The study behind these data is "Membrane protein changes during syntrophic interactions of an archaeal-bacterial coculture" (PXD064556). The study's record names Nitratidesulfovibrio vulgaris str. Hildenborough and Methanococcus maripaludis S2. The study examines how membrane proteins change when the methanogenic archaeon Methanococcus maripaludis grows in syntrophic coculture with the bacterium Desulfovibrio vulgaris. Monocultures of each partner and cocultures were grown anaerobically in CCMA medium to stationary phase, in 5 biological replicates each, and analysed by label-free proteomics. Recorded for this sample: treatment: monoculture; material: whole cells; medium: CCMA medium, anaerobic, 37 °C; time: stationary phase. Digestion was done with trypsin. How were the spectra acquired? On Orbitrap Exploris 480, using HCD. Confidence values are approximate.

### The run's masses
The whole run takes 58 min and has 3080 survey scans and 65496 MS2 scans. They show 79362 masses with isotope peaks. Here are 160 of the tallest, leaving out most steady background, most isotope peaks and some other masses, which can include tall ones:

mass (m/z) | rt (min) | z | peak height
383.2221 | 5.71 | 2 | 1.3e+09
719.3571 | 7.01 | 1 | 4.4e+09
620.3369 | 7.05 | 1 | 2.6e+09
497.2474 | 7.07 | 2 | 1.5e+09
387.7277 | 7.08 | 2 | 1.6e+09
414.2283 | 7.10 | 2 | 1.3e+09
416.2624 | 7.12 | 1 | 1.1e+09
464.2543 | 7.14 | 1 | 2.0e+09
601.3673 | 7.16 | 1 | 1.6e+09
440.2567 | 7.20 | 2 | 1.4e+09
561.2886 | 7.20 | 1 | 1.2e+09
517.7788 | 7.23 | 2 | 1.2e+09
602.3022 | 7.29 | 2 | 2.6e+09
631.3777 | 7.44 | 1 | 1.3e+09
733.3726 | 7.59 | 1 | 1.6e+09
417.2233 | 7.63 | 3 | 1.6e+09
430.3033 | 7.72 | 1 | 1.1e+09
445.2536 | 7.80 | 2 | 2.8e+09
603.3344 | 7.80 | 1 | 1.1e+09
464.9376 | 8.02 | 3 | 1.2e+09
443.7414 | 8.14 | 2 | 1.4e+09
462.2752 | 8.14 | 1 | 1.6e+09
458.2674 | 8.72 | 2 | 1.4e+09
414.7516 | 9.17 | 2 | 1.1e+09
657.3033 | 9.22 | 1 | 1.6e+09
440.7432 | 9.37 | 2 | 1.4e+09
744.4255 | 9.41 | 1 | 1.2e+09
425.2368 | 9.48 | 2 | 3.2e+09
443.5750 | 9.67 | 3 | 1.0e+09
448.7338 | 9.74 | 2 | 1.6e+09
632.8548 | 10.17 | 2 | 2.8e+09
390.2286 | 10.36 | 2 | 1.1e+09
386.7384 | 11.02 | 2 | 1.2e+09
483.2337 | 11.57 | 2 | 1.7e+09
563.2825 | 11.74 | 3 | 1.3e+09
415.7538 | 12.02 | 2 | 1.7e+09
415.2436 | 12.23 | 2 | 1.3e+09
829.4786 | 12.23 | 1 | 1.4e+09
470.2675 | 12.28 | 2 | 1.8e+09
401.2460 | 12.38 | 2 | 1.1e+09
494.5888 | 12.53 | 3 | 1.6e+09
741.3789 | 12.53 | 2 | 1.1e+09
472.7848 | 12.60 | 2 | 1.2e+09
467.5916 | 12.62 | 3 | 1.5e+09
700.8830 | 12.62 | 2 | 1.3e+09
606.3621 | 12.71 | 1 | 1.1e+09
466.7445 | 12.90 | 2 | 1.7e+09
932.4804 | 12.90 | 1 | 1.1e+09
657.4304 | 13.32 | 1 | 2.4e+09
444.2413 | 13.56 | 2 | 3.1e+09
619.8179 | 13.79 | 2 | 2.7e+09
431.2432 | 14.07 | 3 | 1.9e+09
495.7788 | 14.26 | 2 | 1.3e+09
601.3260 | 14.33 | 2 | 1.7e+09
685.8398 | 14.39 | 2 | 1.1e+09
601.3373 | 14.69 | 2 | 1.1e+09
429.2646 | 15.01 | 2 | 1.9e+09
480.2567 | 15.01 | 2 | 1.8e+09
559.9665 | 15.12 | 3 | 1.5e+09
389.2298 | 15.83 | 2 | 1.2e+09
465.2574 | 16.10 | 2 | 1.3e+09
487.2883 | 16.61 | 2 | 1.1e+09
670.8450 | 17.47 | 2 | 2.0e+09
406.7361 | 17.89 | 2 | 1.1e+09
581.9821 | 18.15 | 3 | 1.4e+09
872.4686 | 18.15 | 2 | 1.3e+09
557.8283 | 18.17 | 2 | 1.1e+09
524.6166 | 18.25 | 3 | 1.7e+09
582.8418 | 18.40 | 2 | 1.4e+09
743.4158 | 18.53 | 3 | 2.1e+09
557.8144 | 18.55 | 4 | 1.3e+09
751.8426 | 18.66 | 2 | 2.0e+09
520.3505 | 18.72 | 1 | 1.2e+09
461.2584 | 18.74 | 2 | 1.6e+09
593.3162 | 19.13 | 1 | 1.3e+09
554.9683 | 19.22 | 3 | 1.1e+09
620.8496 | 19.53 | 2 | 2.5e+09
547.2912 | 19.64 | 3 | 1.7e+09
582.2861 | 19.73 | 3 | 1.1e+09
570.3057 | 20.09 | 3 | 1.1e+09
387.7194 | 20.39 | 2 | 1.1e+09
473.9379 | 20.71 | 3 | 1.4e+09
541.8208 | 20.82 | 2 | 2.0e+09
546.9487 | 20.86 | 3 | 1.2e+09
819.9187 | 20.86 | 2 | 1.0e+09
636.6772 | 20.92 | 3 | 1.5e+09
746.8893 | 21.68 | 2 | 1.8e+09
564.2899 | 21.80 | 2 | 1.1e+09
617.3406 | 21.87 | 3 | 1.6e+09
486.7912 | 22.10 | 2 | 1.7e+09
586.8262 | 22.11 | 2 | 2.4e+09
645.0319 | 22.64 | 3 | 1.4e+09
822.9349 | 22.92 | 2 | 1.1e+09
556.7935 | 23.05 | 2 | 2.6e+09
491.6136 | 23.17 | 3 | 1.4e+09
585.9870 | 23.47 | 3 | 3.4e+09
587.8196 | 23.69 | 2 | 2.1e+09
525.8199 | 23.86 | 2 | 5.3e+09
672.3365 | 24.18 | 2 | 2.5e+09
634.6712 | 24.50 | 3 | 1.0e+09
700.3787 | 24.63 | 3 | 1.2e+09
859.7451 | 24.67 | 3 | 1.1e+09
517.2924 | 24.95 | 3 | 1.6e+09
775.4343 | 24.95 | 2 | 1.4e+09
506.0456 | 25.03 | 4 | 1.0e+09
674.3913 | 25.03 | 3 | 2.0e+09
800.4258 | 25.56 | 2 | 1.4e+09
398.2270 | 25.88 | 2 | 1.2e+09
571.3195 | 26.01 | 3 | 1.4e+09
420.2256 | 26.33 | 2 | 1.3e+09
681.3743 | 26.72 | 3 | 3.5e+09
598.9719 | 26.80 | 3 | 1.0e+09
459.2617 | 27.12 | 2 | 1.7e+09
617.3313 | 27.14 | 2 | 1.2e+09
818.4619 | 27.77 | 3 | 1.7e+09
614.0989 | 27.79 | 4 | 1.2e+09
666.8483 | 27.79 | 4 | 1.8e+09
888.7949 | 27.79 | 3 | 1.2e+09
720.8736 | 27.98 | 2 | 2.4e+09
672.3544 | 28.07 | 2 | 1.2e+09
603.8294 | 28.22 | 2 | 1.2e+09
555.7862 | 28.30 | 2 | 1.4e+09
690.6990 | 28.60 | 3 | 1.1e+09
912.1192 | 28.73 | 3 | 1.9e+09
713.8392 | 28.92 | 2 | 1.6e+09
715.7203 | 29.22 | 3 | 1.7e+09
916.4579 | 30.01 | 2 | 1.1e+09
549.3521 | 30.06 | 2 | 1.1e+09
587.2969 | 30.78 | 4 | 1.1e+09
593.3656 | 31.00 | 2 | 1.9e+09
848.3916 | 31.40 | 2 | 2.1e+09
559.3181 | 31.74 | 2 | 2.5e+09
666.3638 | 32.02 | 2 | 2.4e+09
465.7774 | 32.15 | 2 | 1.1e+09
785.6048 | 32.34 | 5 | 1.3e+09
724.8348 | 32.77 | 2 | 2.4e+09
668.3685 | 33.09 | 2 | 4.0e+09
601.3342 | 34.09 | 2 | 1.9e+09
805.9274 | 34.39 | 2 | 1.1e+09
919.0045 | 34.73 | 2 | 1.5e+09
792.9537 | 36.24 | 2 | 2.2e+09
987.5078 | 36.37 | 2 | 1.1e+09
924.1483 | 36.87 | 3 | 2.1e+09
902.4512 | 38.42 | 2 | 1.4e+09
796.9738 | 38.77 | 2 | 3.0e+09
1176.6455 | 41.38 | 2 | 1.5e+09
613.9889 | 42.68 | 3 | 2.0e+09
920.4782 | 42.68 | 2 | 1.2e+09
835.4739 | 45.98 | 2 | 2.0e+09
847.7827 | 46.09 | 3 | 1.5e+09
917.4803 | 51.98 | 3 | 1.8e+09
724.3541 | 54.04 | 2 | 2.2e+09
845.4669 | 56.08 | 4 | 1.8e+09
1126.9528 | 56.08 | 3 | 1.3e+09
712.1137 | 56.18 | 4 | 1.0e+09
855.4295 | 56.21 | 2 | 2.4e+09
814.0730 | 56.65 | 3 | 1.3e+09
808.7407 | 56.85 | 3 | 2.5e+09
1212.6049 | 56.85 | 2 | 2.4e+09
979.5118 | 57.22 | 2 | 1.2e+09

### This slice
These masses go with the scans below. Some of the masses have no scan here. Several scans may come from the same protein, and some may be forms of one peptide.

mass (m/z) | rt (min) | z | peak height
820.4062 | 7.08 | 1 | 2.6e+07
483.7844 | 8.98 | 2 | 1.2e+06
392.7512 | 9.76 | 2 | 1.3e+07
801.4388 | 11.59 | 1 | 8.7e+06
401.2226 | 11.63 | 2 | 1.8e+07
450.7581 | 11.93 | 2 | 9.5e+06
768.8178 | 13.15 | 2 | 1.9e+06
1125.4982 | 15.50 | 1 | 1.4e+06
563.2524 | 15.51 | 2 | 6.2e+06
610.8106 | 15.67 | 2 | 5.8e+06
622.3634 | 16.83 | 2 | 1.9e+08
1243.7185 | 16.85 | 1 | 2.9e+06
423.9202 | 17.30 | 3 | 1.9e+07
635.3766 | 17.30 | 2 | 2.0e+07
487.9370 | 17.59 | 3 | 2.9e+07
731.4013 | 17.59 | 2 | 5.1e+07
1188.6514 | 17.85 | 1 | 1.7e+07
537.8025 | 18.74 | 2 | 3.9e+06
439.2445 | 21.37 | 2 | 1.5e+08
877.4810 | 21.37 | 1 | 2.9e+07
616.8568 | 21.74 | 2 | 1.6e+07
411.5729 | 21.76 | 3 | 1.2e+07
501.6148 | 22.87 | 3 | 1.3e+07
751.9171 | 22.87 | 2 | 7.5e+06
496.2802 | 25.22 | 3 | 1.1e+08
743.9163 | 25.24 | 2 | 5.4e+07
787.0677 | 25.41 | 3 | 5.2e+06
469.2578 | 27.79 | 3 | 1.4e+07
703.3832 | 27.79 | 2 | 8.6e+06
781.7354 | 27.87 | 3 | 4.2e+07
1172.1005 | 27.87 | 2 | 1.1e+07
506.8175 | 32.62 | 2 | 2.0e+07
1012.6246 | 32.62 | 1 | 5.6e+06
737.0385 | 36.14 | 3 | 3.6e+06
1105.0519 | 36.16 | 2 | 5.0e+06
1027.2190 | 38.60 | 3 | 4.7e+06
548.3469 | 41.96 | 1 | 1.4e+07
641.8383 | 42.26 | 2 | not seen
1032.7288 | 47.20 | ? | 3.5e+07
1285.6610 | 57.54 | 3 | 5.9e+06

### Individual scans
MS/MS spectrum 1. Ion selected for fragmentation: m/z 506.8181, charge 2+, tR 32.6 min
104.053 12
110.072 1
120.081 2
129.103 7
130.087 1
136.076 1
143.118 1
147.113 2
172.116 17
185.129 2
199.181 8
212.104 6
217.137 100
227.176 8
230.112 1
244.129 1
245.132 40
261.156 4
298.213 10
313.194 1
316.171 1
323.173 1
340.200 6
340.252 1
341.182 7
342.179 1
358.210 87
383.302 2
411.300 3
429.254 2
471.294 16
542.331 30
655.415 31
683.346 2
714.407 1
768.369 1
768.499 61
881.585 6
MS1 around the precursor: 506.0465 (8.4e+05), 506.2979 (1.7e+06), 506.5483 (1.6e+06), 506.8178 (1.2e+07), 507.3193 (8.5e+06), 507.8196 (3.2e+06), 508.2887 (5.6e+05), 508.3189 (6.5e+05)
Putative peptide: MILLALPNK, confident
Fragment annotation: y1 at 147.113, y2 at 261.156, y7 at 768.499, y8 at 881.585, b2 at 245.132, b3 at 358.210, b4 at 471.294, b5 at 542.331, b6 at 655.415, y1-H2O at 129.103, y1-NH3 at 130.087, y2-NH3 at 244.129, y3-NH3 at 341.182, b3-H2O at 340.200, a2 at 217.137, internal-LA at 185.129, internal-IL-CO at 199.181, internal-PN at 212.104, internal-IL at 227.176, internal-LLA at 298.213, internal-ILLA at 411.300, immonium M at 104.053

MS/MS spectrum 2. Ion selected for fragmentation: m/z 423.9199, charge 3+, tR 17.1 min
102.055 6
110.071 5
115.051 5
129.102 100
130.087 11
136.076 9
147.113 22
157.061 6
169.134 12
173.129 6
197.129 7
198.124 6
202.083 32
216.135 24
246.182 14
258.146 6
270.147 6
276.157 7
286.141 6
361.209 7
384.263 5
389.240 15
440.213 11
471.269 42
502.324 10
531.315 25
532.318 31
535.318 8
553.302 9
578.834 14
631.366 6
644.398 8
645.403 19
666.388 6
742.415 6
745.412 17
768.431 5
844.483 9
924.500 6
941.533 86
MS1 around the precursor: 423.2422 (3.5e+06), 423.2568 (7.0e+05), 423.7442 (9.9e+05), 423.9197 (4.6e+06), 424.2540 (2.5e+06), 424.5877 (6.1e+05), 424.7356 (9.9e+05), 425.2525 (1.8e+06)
Putative peptide: ISKPVNEILEK, confident
Fragment annotation: y1 at 147.113, y2 at 276.157, y3 at 389.240, y4 at 502.324, y5 at 631.366, y6 at 745.412, y7 at 844.483, y8 at 941.533, y8++ at 471.269, y9++ at 535.318, y10++ at 578.834, b7 at 768.431, y1-H2O at 129.102, y1-NH3 at 130.087, y2-H2O at 258.146, y8-NH3 at 924.500, a2 at 173.129, internal-PV-CO at 169.134, internal-PV at 197.129, internal-SK-H2O at 198.124, internal-SK at 216.135, internal-PVNE at 440.213, internal-PVNEI at 553.302, internal-PVNEIL at 666.388, immonium E at 102.055

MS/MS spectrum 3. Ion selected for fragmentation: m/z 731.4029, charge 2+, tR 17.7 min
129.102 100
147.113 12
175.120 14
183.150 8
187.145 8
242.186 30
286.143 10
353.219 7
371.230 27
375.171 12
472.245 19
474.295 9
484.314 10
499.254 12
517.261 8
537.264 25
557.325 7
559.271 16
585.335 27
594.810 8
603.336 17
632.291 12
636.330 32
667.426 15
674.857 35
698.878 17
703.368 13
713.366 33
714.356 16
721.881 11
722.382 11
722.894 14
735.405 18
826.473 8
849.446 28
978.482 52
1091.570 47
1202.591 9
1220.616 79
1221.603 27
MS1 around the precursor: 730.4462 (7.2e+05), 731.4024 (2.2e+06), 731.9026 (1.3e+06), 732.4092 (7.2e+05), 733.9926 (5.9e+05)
Putative peptide: LKEIENVVSSSTR, confident
Fragment annotation: y1 at 175.120, y5 at 537.264, y6 at 636.330, y7 at 735.405, y8 at 849.446, y9 at 978.482, y10 at 1091.570, y11 at 1220.616, y12++ at 674.857, b2 at 242.186, b3 at 371.230, b4 at 484.314, b7 at 826.473, y11-H2O at 1202.591, b3-H2O at 353.219, precursor-NH3++ at 722.894

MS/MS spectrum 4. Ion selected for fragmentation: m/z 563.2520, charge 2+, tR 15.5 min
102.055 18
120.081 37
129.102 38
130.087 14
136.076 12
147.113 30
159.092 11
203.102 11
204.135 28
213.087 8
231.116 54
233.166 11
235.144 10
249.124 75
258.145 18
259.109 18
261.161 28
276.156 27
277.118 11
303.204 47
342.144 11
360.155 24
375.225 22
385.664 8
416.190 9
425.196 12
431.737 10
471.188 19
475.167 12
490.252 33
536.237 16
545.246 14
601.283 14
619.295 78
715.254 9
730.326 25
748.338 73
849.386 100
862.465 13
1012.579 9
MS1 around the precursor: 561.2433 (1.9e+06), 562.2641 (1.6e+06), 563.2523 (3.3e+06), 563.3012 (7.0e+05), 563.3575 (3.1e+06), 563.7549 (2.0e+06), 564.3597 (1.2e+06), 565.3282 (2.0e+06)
Putative peptide: EFTEEDVEK, confident
Fragment annotation: y1 at 147.113, y2 at 276.156, y3 at 375.225, y4 at 490.252, y5 at 619.295, y6 at 748.338, y7 at 849.386, y7++ at 425.196, b2 at 277.118, y1-H2O at 129.102, y1-NH3 at 130.087, y2-H2O at 258.145, y5-H2O at 601.283, y6-H2O at 730.326, y7-H2O++ at 416.190, b2-H2O at 259.109, b3-H2O at 360.155, a1 at 102.055, a2 at 249.124, internal-TEED at 475.167, immonium F at 120.081

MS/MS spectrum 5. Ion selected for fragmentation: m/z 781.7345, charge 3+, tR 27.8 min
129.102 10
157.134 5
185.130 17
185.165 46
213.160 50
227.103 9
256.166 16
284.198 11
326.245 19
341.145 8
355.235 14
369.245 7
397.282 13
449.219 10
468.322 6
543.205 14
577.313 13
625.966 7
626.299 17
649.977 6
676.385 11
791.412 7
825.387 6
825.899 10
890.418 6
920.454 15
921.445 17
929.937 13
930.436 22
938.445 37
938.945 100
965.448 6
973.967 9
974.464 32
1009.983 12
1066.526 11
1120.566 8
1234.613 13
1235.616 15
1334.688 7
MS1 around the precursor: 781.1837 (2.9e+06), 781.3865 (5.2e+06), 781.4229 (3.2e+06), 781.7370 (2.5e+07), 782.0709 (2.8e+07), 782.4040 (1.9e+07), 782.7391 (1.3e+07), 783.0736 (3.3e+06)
Putative peptide: LVLAAPENSDVNSIEDVKNGMK, confident
Fragment annotation: y4 at 449.219, y5 at 577.313, y6 at 676.385, y7 at 791.412, y8 at 920.454, y10 at 1120.566, y11 at 1234.613, y15++ at 825.387, y17++ at 938.445, y18++ at 973.967, b2 at 213.160, b3 at 326.245, b4 at 397.282, b5 at 468.322, y1-H2O at 129.102, y17-NH3++ at 929.937, y18-NH3++ at 965.448, a2 at 185.165, internal-LA-CO at 157.134, internal-LA at 185.130, internal-PE at 227.103, internal-LAA at 256.166, internal-VLA at 284.198, internal-PEN at 341.145, internal-VLAA at 355.235, internal-PENSD at 543.205, y17-NH3++ M+1 at 930.436, y11 M+1 at 1235.616

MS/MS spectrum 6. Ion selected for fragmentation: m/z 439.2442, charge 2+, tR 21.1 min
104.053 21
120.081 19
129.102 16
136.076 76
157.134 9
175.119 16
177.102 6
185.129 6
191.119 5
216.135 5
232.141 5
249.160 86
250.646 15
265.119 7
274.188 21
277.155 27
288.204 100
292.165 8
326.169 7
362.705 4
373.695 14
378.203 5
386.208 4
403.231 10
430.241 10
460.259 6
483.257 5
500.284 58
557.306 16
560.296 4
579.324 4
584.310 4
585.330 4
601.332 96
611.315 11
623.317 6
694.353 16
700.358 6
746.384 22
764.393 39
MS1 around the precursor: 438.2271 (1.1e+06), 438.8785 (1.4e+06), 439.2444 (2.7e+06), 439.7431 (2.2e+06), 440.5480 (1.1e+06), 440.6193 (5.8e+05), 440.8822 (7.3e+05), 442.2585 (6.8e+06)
Putative peptide: LYTPDLR, confident
Fragment annotation: y1 at 175.119, y2 at 288.204, y3 at 403.231, y4 at 500.284, y4++ at 250.646, y5 at 601.332, y6 at 764.393, b2 at 277.155, b3 at 378.203, y3-NH3 at 386.208, y4-NH3 at 483.257, y5-NH3 at 584.310, y5-H2O++ at 292.165, y6-H2O at 746.384, y6-H2O++ at 373.695, a2 at 249.160, precursor-H2O++ at 430.241, internal-YT at 265.119, internal-PDL at 326.169, immonium Y at 136.076

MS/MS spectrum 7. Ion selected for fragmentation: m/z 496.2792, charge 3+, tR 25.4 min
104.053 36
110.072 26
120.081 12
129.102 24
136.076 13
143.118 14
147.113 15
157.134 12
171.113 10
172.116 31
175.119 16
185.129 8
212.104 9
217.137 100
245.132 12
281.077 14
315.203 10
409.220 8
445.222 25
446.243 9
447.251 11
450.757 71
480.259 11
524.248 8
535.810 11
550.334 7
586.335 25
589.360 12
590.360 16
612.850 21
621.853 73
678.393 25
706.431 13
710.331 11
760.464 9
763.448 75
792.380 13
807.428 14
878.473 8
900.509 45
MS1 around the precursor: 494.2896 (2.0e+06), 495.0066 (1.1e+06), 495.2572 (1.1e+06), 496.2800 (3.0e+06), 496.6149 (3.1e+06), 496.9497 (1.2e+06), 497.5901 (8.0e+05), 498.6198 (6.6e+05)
Putative peptide: MIATGIHGGVIYVR, confident
Fragment annotation: y1 at 175.119, y4 at 550.334, y6 at 706.431, y7 at 763.448, y8 at 900.509, y8++ at 450.757, y10++ at 535.810, y11++ at 586.335, y12++ at 621.853, y13++ at 678.393, b2 at 245.132, y12-H2O++ at 612.850, a2 at 217.137, internal-GI-CO at 143.118, internal-IA-CO at 157.134, internal-GI at 171.113, internal-IA at 185.129, internal-TGIH at 409.220, immonium M at 104.053, immonium H at 110.072, immonium Y at 136.076

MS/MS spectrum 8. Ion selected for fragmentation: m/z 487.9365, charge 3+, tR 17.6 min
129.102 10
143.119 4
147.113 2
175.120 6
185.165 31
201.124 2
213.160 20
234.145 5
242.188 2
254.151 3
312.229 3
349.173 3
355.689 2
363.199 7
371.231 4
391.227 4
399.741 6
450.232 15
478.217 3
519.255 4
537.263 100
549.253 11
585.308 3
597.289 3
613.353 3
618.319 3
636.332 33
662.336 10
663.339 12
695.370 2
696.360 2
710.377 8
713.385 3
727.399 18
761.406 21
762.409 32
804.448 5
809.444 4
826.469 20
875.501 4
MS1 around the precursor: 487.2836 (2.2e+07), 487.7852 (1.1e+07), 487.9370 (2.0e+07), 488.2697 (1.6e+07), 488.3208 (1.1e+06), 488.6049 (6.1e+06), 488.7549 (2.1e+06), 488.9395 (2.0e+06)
The same neutral mass as scan 3, at another charge and at about the same time. Recurring here: scan 3's b2, b3, b7, y1, y5 and y6.
Putative peptide: LKEIENVVSSSTR, confident
Fragment annotation: y1 at 175.120, y3 at 363.199, y4 at 450.232, y5 at 537.263, y6 at 636.332, b2 at 242.188, b3 at 371.231, b5 at 613.353, b6 at 727.399, b7 at 826.469, y5-H2O at 519.255, y6-H2O at 618.319, b4-NH3++ at 234.145, b6-NH3 at 710.377, b6-NH3++ at 355.689, b7-NH3 at 809.444, b11-NH3++ at 585.308
Probable second peptide in the scan: VIVLAEDSK (2+), giving y1 at 147.113, b2 at 213.160, b3 at 312.229, y3 at 349.173, y4 at 478.217, y5 at 549.253, y6 at 662.336, y7 at 761.406

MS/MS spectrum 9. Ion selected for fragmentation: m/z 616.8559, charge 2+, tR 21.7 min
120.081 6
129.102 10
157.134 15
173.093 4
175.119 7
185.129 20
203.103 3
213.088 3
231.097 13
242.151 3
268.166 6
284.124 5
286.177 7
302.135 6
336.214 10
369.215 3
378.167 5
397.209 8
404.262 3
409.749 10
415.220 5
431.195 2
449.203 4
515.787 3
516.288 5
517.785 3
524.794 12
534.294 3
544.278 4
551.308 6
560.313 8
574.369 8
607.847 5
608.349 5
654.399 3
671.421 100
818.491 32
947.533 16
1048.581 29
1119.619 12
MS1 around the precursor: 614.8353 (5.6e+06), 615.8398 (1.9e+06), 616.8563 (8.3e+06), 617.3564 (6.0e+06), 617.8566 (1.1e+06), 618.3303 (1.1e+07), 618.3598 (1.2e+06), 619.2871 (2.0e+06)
Putative peptide: IATEFPGLTKR, confident
Fragment annotation: y1 at 175.119, y3 at 404.262, y5 at 574.369, y6 at 671.421, y6++ at 336.214, y7 at 818.491, y7++ at 409.749, y8 at 947.533, y9 at 1048.581, y9++ at 524.794, y10 at 1119.619, y10++ at 560.313, b2 at 185.129, b3 at 286.177, b4 at 415.220, y6-NH3 at 654.399, y9-H2O++ at 515.787, y10-H2O++ at 551.308, b3-H2O at 268.166, b4-H2O at 397.209, b5-H2O at 544.278, a2 at 157.134, precursor-H2O++ at 607.847, internal-AT at 173.093, internal-TE-CO at 203.103, internal-TE-H2O at 213.088, internal-TE at 231.097, internal-ATE-H2O at 284.124, internal-ATE at 302.135, internal-PGLT at 369.215, internal-TEF at 378.167, internal-EFPG at 431.195, internal-ATEF at 449.203, immonium F at 120.081, precursor-H2O++ M+1 at 608.349

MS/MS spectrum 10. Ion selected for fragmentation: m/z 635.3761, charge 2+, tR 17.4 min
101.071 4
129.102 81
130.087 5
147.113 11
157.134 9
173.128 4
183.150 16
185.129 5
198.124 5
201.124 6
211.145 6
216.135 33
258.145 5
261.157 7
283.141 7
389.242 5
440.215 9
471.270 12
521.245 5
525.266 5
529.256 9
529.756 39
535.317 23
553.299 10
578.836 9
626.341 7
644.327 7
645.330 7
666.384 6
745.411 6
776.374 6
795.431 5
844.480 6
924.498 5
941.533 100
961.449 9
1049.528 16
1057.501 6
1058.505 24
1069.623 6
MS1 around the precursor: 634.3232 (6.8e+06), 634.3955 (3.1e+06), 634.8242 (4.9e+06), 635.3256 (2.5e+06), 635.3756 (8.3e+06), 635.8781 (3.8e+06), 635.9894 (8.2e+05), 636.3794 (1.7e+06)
The same neutral mass as scan 2, in a different charge state and at about the same time. Shared peaks include that scan's y1, y3, y6, y7, y8, y8++, y9++ and y10++.
Putative peptide: ISKPVNEILEK, confident
Fragment annotation: y1 at 147.113, y3 at 389.242, y6 at 745.411, y7 at 844.480, y8 at 941.533, y8++ at 471.270, y9 at 1069.623, y9++ at 535.317, y10++ at 578.836, b2 at 201.124, y1-H2O at 129.102, y1-NH3 at 130.087, y2-H2O at 258.145, y8-NH3 at 924.498, a2 at 173.128, internal-PVNE at 440.215, internal-PVNEI at 553.299, internal-PVNEIL at 666.384

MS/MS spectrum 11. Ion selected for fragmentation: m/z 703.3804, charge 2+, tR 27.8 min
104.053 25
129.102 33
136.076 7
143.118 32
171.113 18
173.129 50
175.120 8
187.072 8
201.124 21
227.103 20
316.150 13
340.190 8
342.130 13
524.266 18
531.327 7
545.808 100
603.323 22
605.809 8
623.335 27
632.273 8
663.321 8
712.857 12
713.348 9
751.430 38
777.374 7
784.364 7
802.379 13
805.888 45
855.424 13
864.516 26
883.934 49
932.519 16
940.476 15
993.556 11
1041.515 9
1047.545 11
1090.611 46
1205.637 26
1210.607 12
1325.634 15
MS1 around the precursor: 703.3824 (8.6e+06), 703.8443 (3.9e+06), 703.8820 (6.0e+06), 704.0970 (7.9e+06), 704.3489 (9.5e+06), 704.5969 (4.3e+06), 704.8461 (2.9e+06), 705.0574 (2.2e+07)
Putative peptide: TVDPEIKVMFAR, confident
Fragment annotation: y1 at 175.120, y4 at 524.266, y5 at 623.335, y6 at 751.430, y7 at 864.516, y8 at 993.556, y9 at 1090.611, y9++ at 545.808, y10 at 1205.637, y10++ at 603.323, b2 at 201.124, b3 at 316.150, a2 at 173.129, internal-PE at 227.103, internal-PEI at 340.190, internal-DPE at 342.130, immonium M at 104.053

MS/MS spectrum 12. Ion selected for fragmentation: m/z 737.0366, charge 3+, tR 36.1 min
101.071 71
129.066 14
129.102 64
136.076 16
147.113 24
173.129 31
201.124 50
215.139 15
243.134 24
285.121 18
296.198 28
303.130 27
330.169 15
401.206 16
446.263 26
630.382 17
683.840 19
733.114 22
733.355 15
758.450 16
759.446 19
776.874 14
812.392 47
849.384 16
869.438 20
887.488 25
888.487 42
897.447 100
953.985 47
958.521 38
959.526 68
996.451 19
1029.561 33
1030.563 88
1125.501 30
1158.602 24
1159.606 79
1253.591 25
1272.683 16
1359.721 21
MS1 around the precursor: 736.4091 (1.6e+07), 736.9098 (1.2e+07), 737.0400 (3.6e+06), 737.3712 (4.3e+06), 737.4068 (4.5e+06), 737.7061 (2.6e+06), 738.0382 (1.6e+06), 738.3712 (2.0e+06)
Putative peptide: SSQLGIAADIKEFTEEDVEK, confident
Fragment annotation: y1 at 147.113, y7 at 849.384, y8 at 996.451, y9 at 1125.501, y10 at 1253.591, y11++ at 683.840, y13++ at 776.874, y14++ at 812.392, y16++ at 897.447, y17++ at 953.985, b3 at 303.130, y1-H2O at 129.102, b3-H2O at 285.121, immonium Q at 101.071
Probable second peptide in the scan: ISIEAAEQAIDLAK (2+), giving b2 at 201.124, y4 at 446.263, y6 at 630.382, y8 at 887.488, y9 at 958.521, y10 at 1029.561, y11 at 1158.602

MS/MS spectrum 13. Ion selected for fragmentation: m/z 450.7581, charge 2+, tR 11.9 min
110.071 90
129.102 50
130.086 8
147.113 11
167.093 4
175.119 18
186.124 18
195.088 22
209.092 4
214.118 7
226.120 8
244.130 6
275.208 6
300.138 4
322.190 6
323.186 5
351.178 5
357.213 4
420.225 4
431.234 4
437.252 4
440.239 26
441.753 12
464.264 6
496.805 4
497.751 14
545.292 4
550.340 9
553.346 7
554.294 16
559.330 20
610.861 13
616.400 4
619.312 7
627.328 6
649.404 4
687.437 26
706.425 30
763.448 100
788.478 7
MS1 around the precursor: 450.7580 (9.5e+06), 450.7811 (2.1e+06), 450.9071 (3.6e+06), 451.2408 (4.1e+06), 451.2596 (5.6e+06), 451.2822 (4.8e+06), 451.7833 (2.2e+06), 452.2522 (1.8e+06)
Against scan 7, the neutral mass is about 586.31 Da lighter. Shared peaks include scan 7's y1, y4, y6 and y7.
Putative peptide: HGGVIYVR, confident
Fragment annotation: y1 at 175.119, y3 at 437.252, y4 at 550.340, y5 at 649.404, y6 at 706.425, y7 at 763.448, b2 at 195.088, b4 at 351.178, b5 at 464.264, b6 at 627.328, y3-NH3 at 420.225, a2 at 167.093, a4 at 323.186, precursor-H2O++ at 441.753, internal-GGV at 214.118, immonium H at 110.071

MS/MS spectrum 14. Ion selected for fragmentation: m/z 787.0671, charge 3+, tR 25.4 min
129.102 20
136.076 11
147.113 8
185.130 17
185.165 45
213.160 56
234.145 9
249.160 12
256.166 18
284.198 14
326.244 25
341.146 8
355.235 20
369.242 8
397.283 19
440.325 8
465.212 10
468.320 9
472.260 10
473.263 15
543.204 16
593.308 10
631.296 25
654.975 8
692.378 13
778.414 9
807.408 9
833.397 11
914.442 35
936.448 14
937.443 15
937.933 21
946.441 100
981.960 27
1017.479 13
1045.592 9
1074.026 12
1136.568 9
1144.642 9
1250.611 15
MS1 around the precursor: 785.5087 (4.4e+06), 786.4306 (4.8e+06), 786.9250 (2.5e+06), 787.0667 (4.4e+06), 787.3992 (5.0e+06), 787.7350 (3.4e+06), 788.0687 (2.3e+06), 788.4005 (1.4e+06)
Relative to scan 5, the neutral mass is about 16.00 Da heavier. Recurring here: scan 5's b2, b3, b4 and b5. Moved by the same mass: that scan's y4 to 465.212, y5 to 593.308, y6 to 692.378, y7 to 807.408, y8 to 936.448.
Putative peptide: LVLAAPENSDVNSIEDVKNGM[Oxidation]K, confident
Fragment annotation: y1 at 147.113, y4 at 465.212, y5 at 593.308, y6 at 692.378, y7 at 807.408, y8 at 936.448, y10 at 1136.568, y11 at 1250.611, y15++ at 833.397, y17++ at 946.441, y18++ at 981.960, y19++ at 1017.479, y20++ at 1074.026, b2 at 213.160, b3 at 326.244, b4 at 397.283, b5 at 468.320, y1-H2O at 129.102, y17-CH4SO++ at 914.442, y17-H2O++ at 937.443, y17-NH3++ at 937.933, a2 at 185.165, a5 at 440.325, internal-LA at 185.130, internal-LAA at 256.166, internal-VLA at 284.198, internal-PEN at 341.146, internal-VLAA at 355.235, internal-PENSD at 543.204

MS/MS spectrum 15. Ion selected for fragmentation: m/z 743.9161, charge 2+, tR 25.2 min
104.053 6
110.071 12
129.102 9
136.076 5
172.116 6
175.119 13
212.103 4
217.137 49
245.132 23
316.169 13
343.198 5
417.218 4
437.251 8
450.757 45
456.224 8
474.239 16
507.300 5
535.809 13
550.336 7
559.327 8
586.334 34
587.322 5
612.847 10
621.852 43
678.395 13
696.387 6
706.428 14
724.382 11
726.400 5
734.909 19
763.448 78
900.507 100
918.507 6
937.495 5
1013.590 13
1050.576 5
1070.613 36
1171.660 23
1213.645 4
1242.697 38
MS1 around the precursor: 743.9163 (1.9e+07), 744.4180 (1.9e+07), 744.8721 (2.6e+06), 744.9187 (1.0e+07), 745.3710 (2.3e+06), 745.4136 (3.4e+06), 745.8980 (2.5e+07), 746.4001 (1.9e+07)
The same neutral mass as scan 7, at another charge and at about the same time. Shared peaks include that scan's y6, y7, y8, y8++, y10++, y11++, y12++ and y13++.
Putative peptide: MIATGIHGGVIYVR, confident
Fragment annotation: y1 at 175.119, y3 at 437.251, y4 at 550.336, y6 at 706.428, y7 at 763.448, y8 at 900.507, y8++ at 450.757, y9 at 1013.590, y9++ at 507.300, y10 at 1070.613, y10++ at 535.809, y11 at 1171.660, y11++ at 586.334, y12 at 1242.697, y12++ at 621.852, y13++ at 678.395, b2 at 245.132, b3 at 316.169, b4 at 417.218, b5 at 474.239, b6 at 587.322, b7 at 724.382, b10 at 937.495, b11 at 1050.576, b12 at 1213.645, y12-H2O++ at 612.847, b5-H2O at 456.224, a2 at 217.137, a6 at 559.327, a7 at 696.387, precursor-H2O++ at 734.909, internal-IATG at 343.198, immonium M at 104.053, immonium H at 110.071, immonium Y at 136.076

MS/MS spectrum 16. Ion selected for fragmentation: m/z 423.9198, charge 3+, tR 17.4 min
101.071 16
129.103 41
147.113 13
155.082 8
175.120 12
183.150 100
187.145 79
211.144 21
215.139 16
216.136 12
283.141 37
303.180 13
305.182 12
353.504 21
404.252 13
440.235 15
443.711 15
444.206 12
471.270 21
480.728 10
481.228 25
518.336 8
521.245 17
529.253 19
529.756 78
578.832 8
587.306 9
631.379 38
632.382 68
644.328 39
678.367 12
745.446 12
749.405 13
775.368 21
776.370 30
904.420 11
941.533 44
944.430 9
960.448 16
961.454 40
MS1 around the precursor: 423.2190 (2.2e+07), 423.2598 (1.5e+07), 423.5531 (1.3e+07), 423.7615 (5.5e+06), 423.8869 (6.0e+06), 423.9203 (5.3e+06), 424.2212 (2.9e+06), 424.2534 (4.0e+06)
Same neutral mass as scan 10, at another charge and at about the same time. Recurring here: scan 10's y1, y8, y8++ and y10++.
Putative peptide: ISKPVNEILEK, probable
Fragment annotation: y1 at 147.113, y8 at 941.533, y8++ at 471.270, y10++ at 578.832, y1-H2O at 129.103

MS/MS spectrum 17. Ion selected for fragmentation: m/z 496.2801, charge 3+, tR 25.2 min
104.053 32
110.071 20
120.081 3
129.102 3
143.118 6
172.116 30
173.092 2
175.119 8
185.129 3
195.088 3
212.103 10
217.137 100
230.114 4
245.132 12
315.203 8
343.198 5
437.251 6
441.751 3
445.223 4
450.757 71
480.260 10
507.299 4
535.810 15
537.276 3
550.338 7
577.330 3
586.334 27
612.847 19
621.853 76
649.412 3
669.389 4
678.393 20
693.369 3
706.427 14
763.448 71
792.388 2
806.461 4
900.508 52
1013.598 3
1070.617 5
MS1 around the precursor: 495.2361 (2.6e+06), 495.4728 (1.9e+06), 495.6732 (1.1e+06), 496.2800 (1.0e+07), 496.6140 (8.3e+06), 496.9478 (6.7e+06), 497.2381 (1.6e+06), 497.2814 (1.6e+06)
The same neutral mass as scan 15, at another charge and at about the same time. Recurring here: scan 15's y8++, y9, y9++, y10, y10++, y11++, y12++ and y13++.
Putative peptide: MIATGIHGGVIYVR, confident
Fragment annotation: y1 at 175.119, y3 at 437.251, y4 at 550.338, y6 at 706.427, y7 at 763.448, y8 at 900.508, y8++ at 450.757, y9 at 1013.598, y9++ at 507.299, y10 at 1070.617, y10++ at 535.810, y11++ at 586.334, y12++ at 621.853, y13++ at 678.393, b2 at 245.132, y11-H2O++ at 577.330, y12-H2O++ at 612.847, y13-H2O++ at 669.389, a2 at 217.137, internal-AT at 173.092, internal-IA at 185.129, internal-HG at 195.088, internal-ATG-H2O at 212.103, internal-ATG at 230.114, internal-IATG at 343.198, immonium M at 104.053, immonium H at 110.071

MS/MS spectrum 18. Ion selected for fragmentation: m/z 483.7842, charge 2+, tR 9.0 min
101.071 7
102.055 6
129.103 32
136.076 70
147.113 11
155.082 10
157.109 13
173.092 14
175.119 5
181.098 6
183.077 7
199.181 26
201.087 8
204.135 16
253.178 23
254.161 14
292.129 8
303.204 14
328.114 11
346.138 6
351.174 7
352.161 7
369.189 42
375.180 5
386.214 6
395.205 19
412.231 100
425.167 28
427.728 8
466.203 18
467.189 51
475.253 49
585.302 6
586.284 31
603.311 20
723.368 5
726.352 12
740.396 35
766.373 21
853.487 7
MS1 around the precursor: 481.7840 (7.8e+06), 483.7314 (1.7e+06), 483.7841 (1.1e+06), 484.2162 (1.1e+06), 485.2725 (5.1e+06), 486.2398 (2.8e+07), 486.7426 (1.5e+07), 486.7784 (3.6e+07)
Putative peptide: LINSKYTK, probable
Fragment annotation: y1 at 147.113, y6 at 740.396, y7 at 853.487, y1-H2O at 129.103, y6-NH3 at 723.368, a2 at 199.181, immonium Y at 136.076

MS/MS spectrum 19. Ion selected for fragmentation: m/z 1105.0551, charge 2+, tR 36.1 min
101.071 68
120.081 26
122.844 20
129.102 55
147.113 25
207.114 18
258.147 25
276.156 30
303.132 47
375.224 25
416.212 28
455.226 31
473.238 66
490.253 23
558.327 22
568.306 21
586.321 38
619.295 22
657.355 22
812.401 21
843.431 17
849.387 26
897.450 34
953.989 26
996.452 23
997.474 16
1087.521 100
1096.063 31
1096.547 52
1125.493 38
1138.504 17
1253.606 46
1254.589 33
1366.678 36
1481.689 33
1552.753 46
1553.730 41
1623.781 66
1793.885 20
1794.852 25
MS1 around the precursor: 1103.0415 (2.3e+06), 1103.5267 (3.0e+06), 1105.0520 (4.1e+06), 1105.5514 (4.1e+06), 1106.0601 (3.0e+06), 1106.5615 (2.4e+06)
Same neutral mass as scan 12, at another charge and at about the same time. Shared peaks include scan 12's y1, y7, y8, y9, y10, y14++, y16++ and y17++.
Putative peptide: SSQLGIAADIKEFTEEDVEK, confident
Fragment annotation: y1 at 147.113, y2 at 276.156, y3 at 375.224, y4 at 490.253, y5 at 619.295, y7 at 849.387, y8 at 996.452, y9 at 1125.493, y10 at 1253.606, y11 at 1366.678, y12 at 1481.689, y13 at 1552.753, y14 at 1623.781, y14++ at 812.401, y16 at 1793.885, y16++ at 897.450, y17++ at 953.989, b3 at 303.132, b4 at 416.212, b5 at 473.238, b6 at 586.321, b7 at 657.355, b9 at 843.431, y1-H2O at 129.102, y2-H2O at 258.147, b5-H2O at 455.226, b6-H2O at 568.306, a6 at 558.327, precursor-H2O++ at 1096.063, precursor-NH3++ at 1096.547, immonium Q at 101.071, immonium F at 120.081

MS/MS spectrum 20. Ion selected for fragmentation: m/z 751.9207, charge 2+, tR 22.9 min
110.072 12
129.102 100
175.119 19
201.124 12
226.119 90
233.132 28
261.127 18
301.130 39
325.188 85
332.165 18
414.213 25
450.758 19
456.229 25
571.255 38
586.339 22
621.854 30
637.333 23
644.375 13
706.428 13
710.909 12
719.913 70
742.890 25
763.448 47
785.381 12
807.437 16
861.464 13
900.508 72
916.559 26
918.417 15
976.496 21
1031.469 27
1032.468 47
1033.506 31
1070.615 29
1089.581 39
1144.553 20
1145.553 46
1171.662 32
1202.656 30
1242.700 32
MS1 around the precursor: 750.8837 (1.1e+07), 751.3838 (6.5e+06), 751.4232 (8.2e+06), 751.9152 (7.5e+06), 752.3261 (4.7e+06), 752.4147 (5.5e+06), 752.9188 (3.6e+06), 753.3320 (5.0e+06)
Relative to scan 17, this peptide measures about 16.01 Da heavier. Recurring here: that scan's y1, y6, y7, y8, y8++, y10, y11++ and y12++.
Putative peptide: M[Oxidation]IATGIHGGVIYVR, probable
Fragment annotation: y1 at 175.119, y6 at 706.428, y7 at 763.448, y8 at 900.508, y8++ at 450.758, y10 at 1070.615, y11 at 1171.662, y11++ at 586.339, y12 at 1242.700, y12++ at 621.854, b2 at 261.127, b3 at 332.165, a2 at 233.132, precursor-CH4SO++ at 719.913, immonium H at 110.072

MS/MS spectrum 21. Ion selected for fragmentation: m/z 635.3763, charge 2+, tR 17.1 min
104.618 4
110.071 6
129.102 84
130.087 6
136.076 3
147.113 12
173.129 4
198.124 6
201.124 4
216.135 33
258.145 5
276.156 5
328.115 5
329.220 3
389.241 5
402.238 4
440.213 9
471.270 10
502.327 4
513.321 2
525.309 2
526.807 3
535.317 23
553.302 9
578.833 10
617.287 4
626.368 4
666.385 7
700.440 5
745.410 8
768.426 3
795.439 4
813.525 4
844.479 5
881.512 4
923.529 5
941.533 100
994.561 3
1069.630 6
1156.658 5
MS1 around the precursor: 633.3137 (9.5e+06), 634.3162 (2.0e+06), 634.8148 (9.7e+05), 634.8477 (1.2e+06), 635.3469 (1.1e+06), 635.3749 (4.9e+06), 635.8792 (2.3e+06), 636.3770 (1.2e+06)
The same neutral mass as scan 2, in a different charge state and at about the same time. Shared peaks include that scan's y3, y4, y6, y7, y8, y8++, y9++ and y10++.
Putative peptide: ISKPVNEILEK, confident
Fragment annotation: y1 at 147.113, y2 at 276.156, y3 at 389.241, y4 at 502.327, y6 at 745.410, y7 at 844.479, y8 at 941.533, y8++ at 471.270, y9 at 1069.630, y9++ at 535.317, y10 at 1156.658, y10++ at 578.833, b2 at 201.124, b3 at 329.220, b7 at 768.426, b8 at 881.512, y1-H2O at 129.102, y1-NH3 at 130.087, y2-H2O at 258.145, y8-H2O at 923.529, y9-NH3++ at 526.807, a2 at 173.129, precursor-H2O++ at 626.368, internal-SK-H2O at 198.124, internal-SK at 216.135, internal-PVNE at 440.213, internal-PVNEI at 553.302, internal-PVNEIL at 666.385

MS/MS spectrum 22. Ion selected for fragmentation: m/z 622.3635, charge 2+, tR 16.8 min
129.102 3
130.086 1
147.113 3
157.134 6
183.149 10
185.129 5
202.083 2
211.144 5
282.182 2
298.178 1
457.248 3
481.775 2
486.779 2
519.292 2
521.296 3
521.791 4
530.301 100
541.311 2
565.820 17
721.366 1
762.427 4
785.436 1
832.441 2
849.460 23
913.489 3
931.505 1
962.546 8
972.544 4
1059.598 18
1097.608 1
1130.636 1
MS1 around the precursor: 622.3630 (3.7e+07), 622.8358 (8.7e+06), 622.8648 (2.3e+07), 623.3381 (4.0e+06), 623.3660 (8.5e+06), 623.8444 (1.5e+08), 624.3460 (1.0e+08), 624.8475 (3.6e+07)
Putative peptide: IAPISSRPFQK, confident
Fragment annotation: y1 at 147.113, y4 at 519.292, y6 at 762.427, y7 at 849.460, y8 at 962.546, y8++ at 481.775, y9 at 1059.598, y9++ at 530.301, y10 at 1130.636, y10++ at 565.820, b2 at 185.129, b3 at 282.182, b10 at 1097.608, y1-H2O at 129.102, y1-NH3 at 130.086, y9-H2O++ at 521.296, y9-NH3++ at 521.791, a2 at 157.134, internal-PI-CO at 183.149, internal-PI at 211.144, internal-PIS at 298.178, internal-PISSR at 541.311

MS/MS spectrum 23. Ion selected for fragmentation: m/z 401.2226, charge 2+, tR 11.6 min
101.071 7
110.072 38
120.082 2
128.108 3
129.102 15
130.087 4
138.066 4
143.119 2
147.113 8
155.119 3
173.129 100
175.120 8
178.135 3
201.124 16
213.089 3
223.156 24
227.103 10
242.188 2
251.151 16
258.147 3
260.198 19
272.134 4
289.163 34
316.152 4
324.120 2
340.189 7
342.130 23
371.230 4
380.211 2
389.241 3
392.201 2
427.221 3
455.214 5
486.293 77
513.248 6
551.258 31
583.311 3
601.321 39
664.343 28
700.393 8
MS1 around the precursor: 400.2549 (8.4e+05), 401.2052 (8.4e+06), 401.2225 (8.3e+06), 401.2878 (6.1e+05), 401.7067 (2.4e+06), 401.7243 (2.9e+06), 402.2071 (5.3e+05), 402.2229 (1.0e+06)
Relative to scan 11, this peptide measures about 604.32 Da lighter. The peaks in common include that scan's b2 and b3. Shifted by that mass: scan 11's y6 to 147.113 (y1 here), y7 to 260.198 (y2 here), y8 to 389.241 (y3 here), y9 to 486.293 (y4 here), y10 to 601.321 (y5 here).
Putative peptide: TVDPEIK, confident
Fragment annotation: y1 at 147.113, y2 at 260.198, y3 at 389.241, y4 at 486.293, y5 at 601.321, y6 at 700.393, b2 at 201.124, b3 at 316.152, y1-H2O at 129.102, y1-NH3 at 130.087, y2-H2O at 242.188, y3-H2O at 371.230, y5-H2O at 583.311, a2 at 173.129, internal-DP at 213.089, internal-PE at 227.103, internal-DPE-H2O at 324.120, internal-PEI at 340.189, internal-DPE at 342.130, internal-DPEI at 455.214

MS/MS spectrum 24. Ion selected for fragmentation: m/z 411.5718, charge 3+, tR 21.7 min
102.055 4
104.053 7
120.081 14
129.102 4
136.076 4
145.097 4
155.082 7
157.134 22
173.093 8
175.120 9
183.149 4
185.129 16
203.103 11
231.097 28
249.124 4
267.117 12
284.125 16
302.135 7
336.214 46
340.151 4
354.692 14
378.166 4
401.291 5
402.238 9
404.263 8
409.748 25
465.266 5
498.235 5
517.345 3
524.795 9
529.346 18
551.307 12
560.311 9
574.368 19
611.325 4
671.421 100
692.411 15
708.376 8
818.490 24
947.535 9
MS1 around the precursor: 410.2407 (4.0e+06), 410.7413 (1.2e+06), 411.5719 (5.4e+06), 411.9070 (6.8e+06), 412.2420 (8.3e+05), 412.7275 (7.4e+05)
The same neutral mass as scan 9, at another charge and at about the same time. Recurring here: scan 9's y5, y6, y6++, y7, y7++, y8, y9++ and y10++.
Putative peptide: IATEFPGLTKR, confident
Fragment annotation: y1 at 175.120, y3 at 404.263, y4 at 517.345, y5 at 574.368, y6 at 671.421, y6++ at 336.214, y7 at 818.490, y7++ at 409.748, y8 at 947.535, y9++ at 524.795, y10++ at 560.311, b2 at 185.129, y8-H2O++ at 465.266, y10-H2O++ at 551.307, a2 at 157.134, internal-AT-CO at 145.097, internal-PG at 155.082, internal-AT at 173.093, internal-TE-CO at 203.103, internal-TE at 231.097, internal-ATE-H2O at 284.125, internal-ATE at 302.135, internal-TEF at 378.166, immonium E at 102.055, immonium F at 120.081

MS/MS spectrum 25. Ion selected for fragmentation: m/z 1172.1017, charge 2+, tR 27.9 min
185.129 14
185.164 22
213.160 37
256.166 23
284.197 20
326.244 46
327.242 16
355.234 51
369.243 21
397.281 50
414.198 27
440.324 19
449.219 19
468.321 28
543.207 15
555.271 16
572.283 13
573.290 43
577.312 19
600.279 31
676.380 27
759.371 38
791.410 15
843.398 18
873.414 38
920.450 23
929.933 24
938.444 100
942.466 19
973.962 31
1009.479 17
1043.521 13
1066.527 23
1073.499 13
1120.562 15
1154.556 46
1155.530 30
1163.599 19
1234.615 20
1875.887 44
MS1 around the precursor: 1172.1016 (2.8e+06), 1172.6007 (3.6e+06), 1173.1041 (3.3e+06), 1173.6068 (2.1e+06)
Same neutral mass as scan 5, in a different charge state and at about the same time. Shared peaks include that scan's y5, y6, y7, y8, y10, y11, y17++ and y18++.
Putative peptide: LVLAAPENSDVNSIEDVKNGMK, confident
Fragment annotation: y4 at 449.219, y5 at 577.312, y6 at 676.380, y7 at 791.410, y8 at 920.450, y10 at 1120.562, y11 at 1234.615, y17 at 1875.887, y17++ at 938.444, y18++ at 973.962, y19++ at 1009.479, b2 at 213.160, b3 at 326.244, b4 at 397.281, b5 at 468.321, y14-H2O++ at 759.371, y17-NH3++ at 929.933, a2 at 185.164, a5 at 440.324, internal-LA at 185.129, internal-LAA at 256.166, internal-VLA at 284.197, internal-VLAA at 355.234, internal-PENSD at 543.207

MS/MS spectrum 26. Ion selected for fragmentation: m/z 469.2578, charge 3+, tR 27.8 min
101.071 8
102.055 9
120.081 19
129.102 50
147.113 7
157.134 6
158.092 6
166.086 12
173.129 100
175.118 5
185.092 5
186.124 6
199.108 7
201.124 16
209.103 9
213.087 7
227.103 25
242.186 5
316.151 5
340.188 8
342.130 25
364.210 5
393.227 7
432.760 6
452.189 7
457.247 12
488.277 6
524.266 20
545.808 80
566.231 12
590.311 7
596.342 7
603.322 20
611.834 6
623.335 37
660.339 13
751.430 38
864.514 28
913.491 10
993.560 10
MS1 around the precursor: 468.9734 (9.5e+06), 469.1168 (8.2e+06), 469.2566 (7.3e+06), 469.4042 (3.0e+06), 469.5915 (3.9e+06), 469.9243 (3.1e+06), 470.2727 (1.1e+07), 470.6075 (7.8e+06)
Same neutral mass as scan 11, in a different charge state and at about the same time. The peaks in common include that scan's y1, y4, y5, y6, y7, y8, y9++ and y10++.
Putative peptide: TVDPEIKVMFAR, confident
Fragment annotation: y1 at 175.118, y3 at 393.227, y4 at 524.266, y5 at 623.335, y6 at 751.430, y7 at 864.514, y7++ at 432.760, y8 at 993.560, y9++ at 545.808, y9+++ at 364.210, y10++ at 603.322, b2 at 201.124, b3 at 316.151, y1-NH3 at 158.092, y8-H2O++ at 488.277, a2 at 173.129, internal-DP-CO at 185.092, internal-PE-CO at 199.108, internal-DP at 213.087, internal-PE at 227.103, internal-IK at 242.186, internal-PEI at 340.188, internal-DPE at 342.130, immonium E at 102.055, immonium F at 120.081

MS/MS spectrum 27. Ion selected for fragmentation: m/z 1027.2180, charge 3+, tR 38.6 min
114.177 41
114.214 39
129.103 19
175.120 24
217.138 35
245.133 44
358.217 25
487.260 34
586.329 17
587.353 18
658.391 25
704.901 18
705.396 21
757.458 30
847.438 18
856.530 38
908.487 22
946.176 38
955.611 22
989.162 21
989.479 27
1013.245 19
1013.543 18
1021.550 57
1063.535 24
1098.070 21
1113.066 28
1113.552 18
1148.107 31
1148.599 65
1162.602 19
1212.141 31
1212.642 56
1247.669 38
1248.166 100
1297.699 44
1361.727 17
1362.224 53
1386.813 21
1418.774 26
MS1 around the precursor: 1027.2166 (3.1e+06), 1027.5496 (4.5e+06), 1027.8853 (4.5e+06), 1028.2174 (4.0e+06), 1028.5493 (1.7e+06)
Putative peptide: none found

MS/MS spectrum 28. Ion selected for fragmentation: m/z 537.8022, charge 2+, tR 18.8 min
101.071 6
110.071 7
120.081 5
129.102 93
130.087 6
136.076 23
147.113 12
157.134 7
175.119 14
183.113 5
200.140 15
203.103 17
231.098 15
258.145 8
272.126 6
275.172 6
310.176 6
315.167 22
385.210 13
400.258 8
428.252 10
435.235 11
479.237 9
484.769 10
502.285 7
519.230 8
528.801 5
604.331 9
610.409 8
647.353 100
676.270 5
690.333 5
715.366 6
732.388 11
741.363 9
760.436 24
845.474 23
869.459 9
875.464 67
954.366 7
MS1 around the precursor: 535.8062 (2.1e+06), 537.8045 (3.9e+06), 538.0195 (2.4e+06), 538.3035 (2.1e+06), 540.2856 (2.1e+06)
Putative peptide: AKDIPEFVR, confident
Fragment annotation: y1 at 175.119, y5 at 647.353, y6 at 760.436, y7 at 875.464, y8++ at 502.285, b2 at 200.140, b3 at 315.167, b4 at 428.252, b2-NH3 at 183.113, a4 at 400.258, precursor-H2O++ at 528.801, immonium F at 120.081
Probable second peptide in the scan: M[Oxidation]NREEYDLLVKDNHISR (4+), giving b5 at 676.270, y6 at 741.363, y7 at 869.459, b7 at 954.366

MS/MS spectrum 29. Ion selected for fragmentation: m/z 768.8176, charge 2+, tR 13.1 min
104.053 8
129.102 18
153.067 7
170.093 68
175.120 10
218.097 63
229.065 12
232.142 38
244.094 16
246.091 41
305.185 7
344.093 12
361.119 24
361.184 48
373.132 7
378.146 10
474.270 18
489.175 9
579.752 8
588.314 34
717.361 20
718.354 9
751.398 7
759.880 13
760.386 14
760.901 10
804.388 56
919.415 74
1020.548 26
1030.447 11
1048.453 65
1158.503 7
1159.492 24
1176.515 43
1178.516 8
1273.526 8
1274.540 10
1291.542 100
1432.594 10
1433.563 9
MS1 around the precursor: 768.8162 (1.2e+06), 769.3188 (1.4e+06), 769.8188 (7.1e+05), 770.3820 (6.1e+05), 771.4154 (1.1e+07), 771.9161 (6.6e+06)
Putative peptide: NMDQEDSENIEGR, confident
Fragment annotation: y1 at 175.120, y2 at 232.142, y3 at 361.184, y4 at 474.270, y5 at 588.314, y6 at 717.361, y7 at 804.388, y8 at 919.415, y9 at 1048.453, y10 at 1176.515, y11 at 1291.542, b2 at 246.091, b3 at 361.119, b4 at 489.175, y9-H2O at 1030.447, y10-H2O at 1158.503, y10-NH3 at 1159.492, y10-H2O++ at 579.752, y11-H2O at 1273.526, b2-NH3 at 229.065, b3-NH3 at 344.093, a2 at 218.097, internal-DQ at 244.094, immonium M at 104.053, y11-H2O M+1 at 1274.540

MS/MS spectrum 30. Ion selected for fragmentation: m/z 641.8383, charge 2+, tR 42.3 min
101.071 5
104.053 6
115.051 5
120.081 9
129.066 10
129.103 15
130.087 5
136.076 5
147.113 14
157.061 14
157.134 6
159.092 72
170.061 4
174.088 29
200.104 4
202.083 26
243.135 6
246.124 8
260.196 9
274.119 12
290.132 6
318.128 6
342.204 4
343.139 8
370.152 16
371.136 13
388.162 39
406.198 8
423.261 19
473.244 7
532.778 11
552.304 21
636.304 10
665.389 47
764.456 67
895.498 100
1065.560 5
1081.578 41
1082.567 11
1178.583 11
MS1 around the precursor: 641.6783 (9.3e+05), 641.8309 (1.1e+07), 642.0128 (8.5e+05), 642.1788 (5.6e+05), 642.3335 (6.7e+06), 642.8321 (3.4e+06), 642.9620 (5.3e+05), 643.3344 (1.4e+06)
Putative peptide: NSPFLEFSTIK, possible
Fragment annotation: y1 at 147.113, y2 at 260.196, y9 at 1081.578, b2 at 202.083, y1-H2O at 129.103, y1-NH3 at 130.087, y9-NH3++ at 532.778, a2 at 174.088, immonium F at 120.081

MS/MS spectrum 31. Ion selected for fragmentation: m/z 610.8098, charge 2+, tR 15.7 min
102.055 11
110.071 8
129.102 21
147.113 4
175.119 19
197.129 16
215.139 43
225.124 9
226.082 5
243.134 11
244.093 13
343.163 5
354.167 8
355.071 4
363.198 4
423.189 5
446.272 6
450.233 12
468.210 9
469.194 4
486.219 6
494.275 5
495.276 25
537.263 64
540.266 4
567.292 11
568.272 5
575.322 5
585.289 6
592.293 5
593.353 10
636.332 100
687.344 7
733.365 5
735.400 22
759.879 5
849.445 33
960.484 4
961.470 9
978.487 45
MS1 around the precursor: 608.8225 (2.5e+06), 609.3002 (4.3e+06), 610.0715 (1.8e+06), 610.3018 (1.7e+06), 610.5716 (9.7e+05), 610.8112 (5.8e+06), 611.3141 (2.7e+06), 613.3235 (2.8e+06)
Compared with scan 8, the neutral mass is about 241.18 Da lighter. Recurring here: scan 8's y1, y3, y4, y5 and y6. Shifted by that mass: scan 8's b6 to 486.219 (b4 here), b7 to 585.289 (b5 here).
Putative peptide: EIENVVSSSTR, confident
Fragment annotation: y1 at 175.119, y3 at 363.198, y4 at 450.233, y5 at 537.263, y6 at 636.332, y7 at 735.400, y8 at 849.445, y9 at 978.487, b2 at 243.134, b4 at 486.219, b5 at 585.289, y9-H2O at 960.484, b2-H2O at 225.124, b3-H2O at 354.167, b4-H2O at 468.210, b4-NH3 at 469.194, a1 at 102.055, a2 at 215.139, internal-EN-H2O at 226.082, internal-EN at 244.093, internal-ENV at 343.163

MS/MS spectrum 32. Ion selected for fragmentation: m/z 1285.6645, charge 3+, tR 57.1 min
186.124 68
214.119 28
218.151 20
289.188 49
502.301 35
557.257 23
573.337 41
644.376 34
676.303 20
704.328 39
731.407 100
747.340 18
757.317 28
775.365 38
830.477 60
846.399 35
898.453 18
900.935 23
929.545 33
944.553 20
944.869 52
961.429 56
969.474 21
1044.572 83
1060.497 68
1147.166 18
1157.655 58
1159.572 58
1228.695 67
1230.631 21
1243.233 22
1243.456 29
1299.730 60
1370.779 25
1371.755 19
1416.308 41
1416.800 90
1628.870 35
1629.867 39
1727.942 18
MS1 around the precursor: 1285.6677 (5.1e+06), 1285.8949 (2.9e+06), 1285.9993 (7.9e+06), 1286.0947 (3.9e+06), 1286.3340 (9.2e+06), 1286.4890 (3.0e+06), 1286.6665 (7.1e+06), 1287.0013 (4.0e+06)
Putative peptide: no peptide assigned

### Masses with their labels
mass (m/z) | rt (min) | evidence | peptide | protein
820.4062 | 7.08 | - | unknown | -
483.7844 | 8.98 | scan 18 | LINSKYTK | Glutamate synthase large subunit archaeal subunit 3 (Q6M136)
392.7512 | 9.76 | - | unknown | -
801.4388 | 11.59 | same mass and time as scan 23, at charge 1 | TVDPEIK | hisG
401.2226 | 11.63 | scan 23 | TVDPEIK | hisG
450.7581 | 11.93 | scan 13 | HGGVIYVR | Glutamate synthase large subunit archaeal subunit 3 (Q6M136)
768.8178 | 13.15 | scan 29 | NMDQEDSENIEGR | Glutamate synthase large subunit archaeal subunit 3 (Q6M136)
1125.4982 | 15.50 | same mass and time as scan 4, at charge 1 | EFTEEDVEK | Glutamate synthase large subunit archaeal subunit 3 (Q6M136)
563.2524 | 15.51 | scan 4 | EFTEEDVEK | Glutamate synthase large subunit archaeal subunit 3 (Q6M136)
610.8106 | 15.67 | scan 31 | EIENVVSSSTR | hisG
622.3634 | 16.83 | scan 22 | IAPISSRPFQK | Glutamate synthase large subunit archaeal subunit 3 (Q6M136)
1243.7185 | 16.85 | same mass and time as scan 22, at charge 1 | IAPISSRPFQK | Glutamate synthase large subunit archaeal subunit 3 (Q6M136)
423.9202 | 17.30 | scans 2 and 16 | ISKPVNEILEK | hisG
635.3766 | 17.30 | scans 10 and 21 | ISKPVNEILEK | hisG
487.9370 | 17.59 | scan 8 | LKEIENVVSSSTR | hisG
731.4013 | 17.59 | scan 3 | LKEIENVVSSSTR | hisG
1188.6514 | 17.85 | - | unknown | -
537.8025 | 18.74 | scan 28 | AKDIPEFVR | hisG
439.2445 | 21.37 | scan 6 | LYTPDLR | Glutamate synthase large subunit archaeal subunit 3 (Q6M136)
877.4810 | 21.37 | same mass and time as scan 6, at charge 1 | LYTPDLR | Glutamate synthase large subunit archaeal subunit 3 (Q6M136)
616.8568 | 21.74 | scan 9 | IATEFPGLTKR | hisG
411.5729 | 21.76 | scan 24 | IATEFPGLTKR | hisG
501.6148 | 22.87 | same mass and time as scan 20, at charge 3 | M[Oxidation]IATGIHGGVIYVR | Glutamate synthase large subunit archaeal subunit 3 (Q6M136)
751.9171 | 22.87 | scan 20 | M[Oxidation]IATGIHGGVIYVR | Glutamate synthase large subunit archaeal subunit 3 (Q6M136)
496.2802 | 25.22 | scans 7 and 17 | MIATGIHGGVIYVR | Glutamate synthase large subunit archaeal subunit 3 (Q6M136)
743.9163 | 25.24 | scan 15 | MIATGIHGGVIYVR | Glutamate synthase large subunit archaeal subunit 3 (Q6M136)
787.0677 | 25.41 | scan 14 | LVLAAPENSDVNSIEDVKNGM[Oxidation]K | hisG
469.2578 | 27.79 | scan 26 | TVDPEIKVMFAR | hisG
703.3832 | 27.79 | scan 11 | TVDPEIKVMFAR | hisG
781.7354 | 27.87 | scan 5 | LVLAAPENSDVNSIEDVKNGMK | hisG
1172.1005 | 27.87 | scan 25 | LVLAAPENSDVNSIEDVKNGMK | hisG
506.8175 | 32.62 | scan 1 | MILLALPNK | hisG
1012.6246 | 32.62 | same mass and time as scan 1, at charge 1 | MILLALPNK | hisG
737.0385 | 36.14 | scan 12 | SSQLGIAADIKEFTEEDVEK | Glutamate synthase large subunit archaeal subunit 3 (Q6M136)
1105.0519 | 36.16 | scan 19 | SSQLGIAADIKEFTEEDVEK | Glutamate synthase large subunit archaeal subunit 3 (Q6M136)
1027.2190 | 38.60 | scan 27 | unknown | -
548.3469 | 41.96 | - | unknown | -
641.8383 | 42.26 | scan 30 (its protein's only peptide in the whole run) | NSPFLEFSTIK (only a guess) | Multidrug export protein MepA (A0A2L1C8G2), if the peptide is right (rests on one peptide)
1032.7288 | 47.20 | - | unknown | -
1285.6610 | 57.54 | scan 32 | unknown | -

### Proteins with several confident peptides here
- Scans 1, 2, 3, 5, 8, 9, 10, 11, 14, 16, 21, 23, 24, 25, 26, 28 and 31: 9 peptides of ATP phosphoribosyltransferase (hisG, P60807). These scans cover residues 1-9, 12-22, 38-58, 94-126 and 171-183 of its 288 residues.
- Scans 4, 6, 7, 12, 13, 15, 17, 18, 19, 20, 22 and 29: 8 peptides of Glutamate synthase large subunit archaeal subunit 3 (MMP0082, Q6M136). These scans cover residues 166-192, 197-216 and 238-263 of its 263 residues.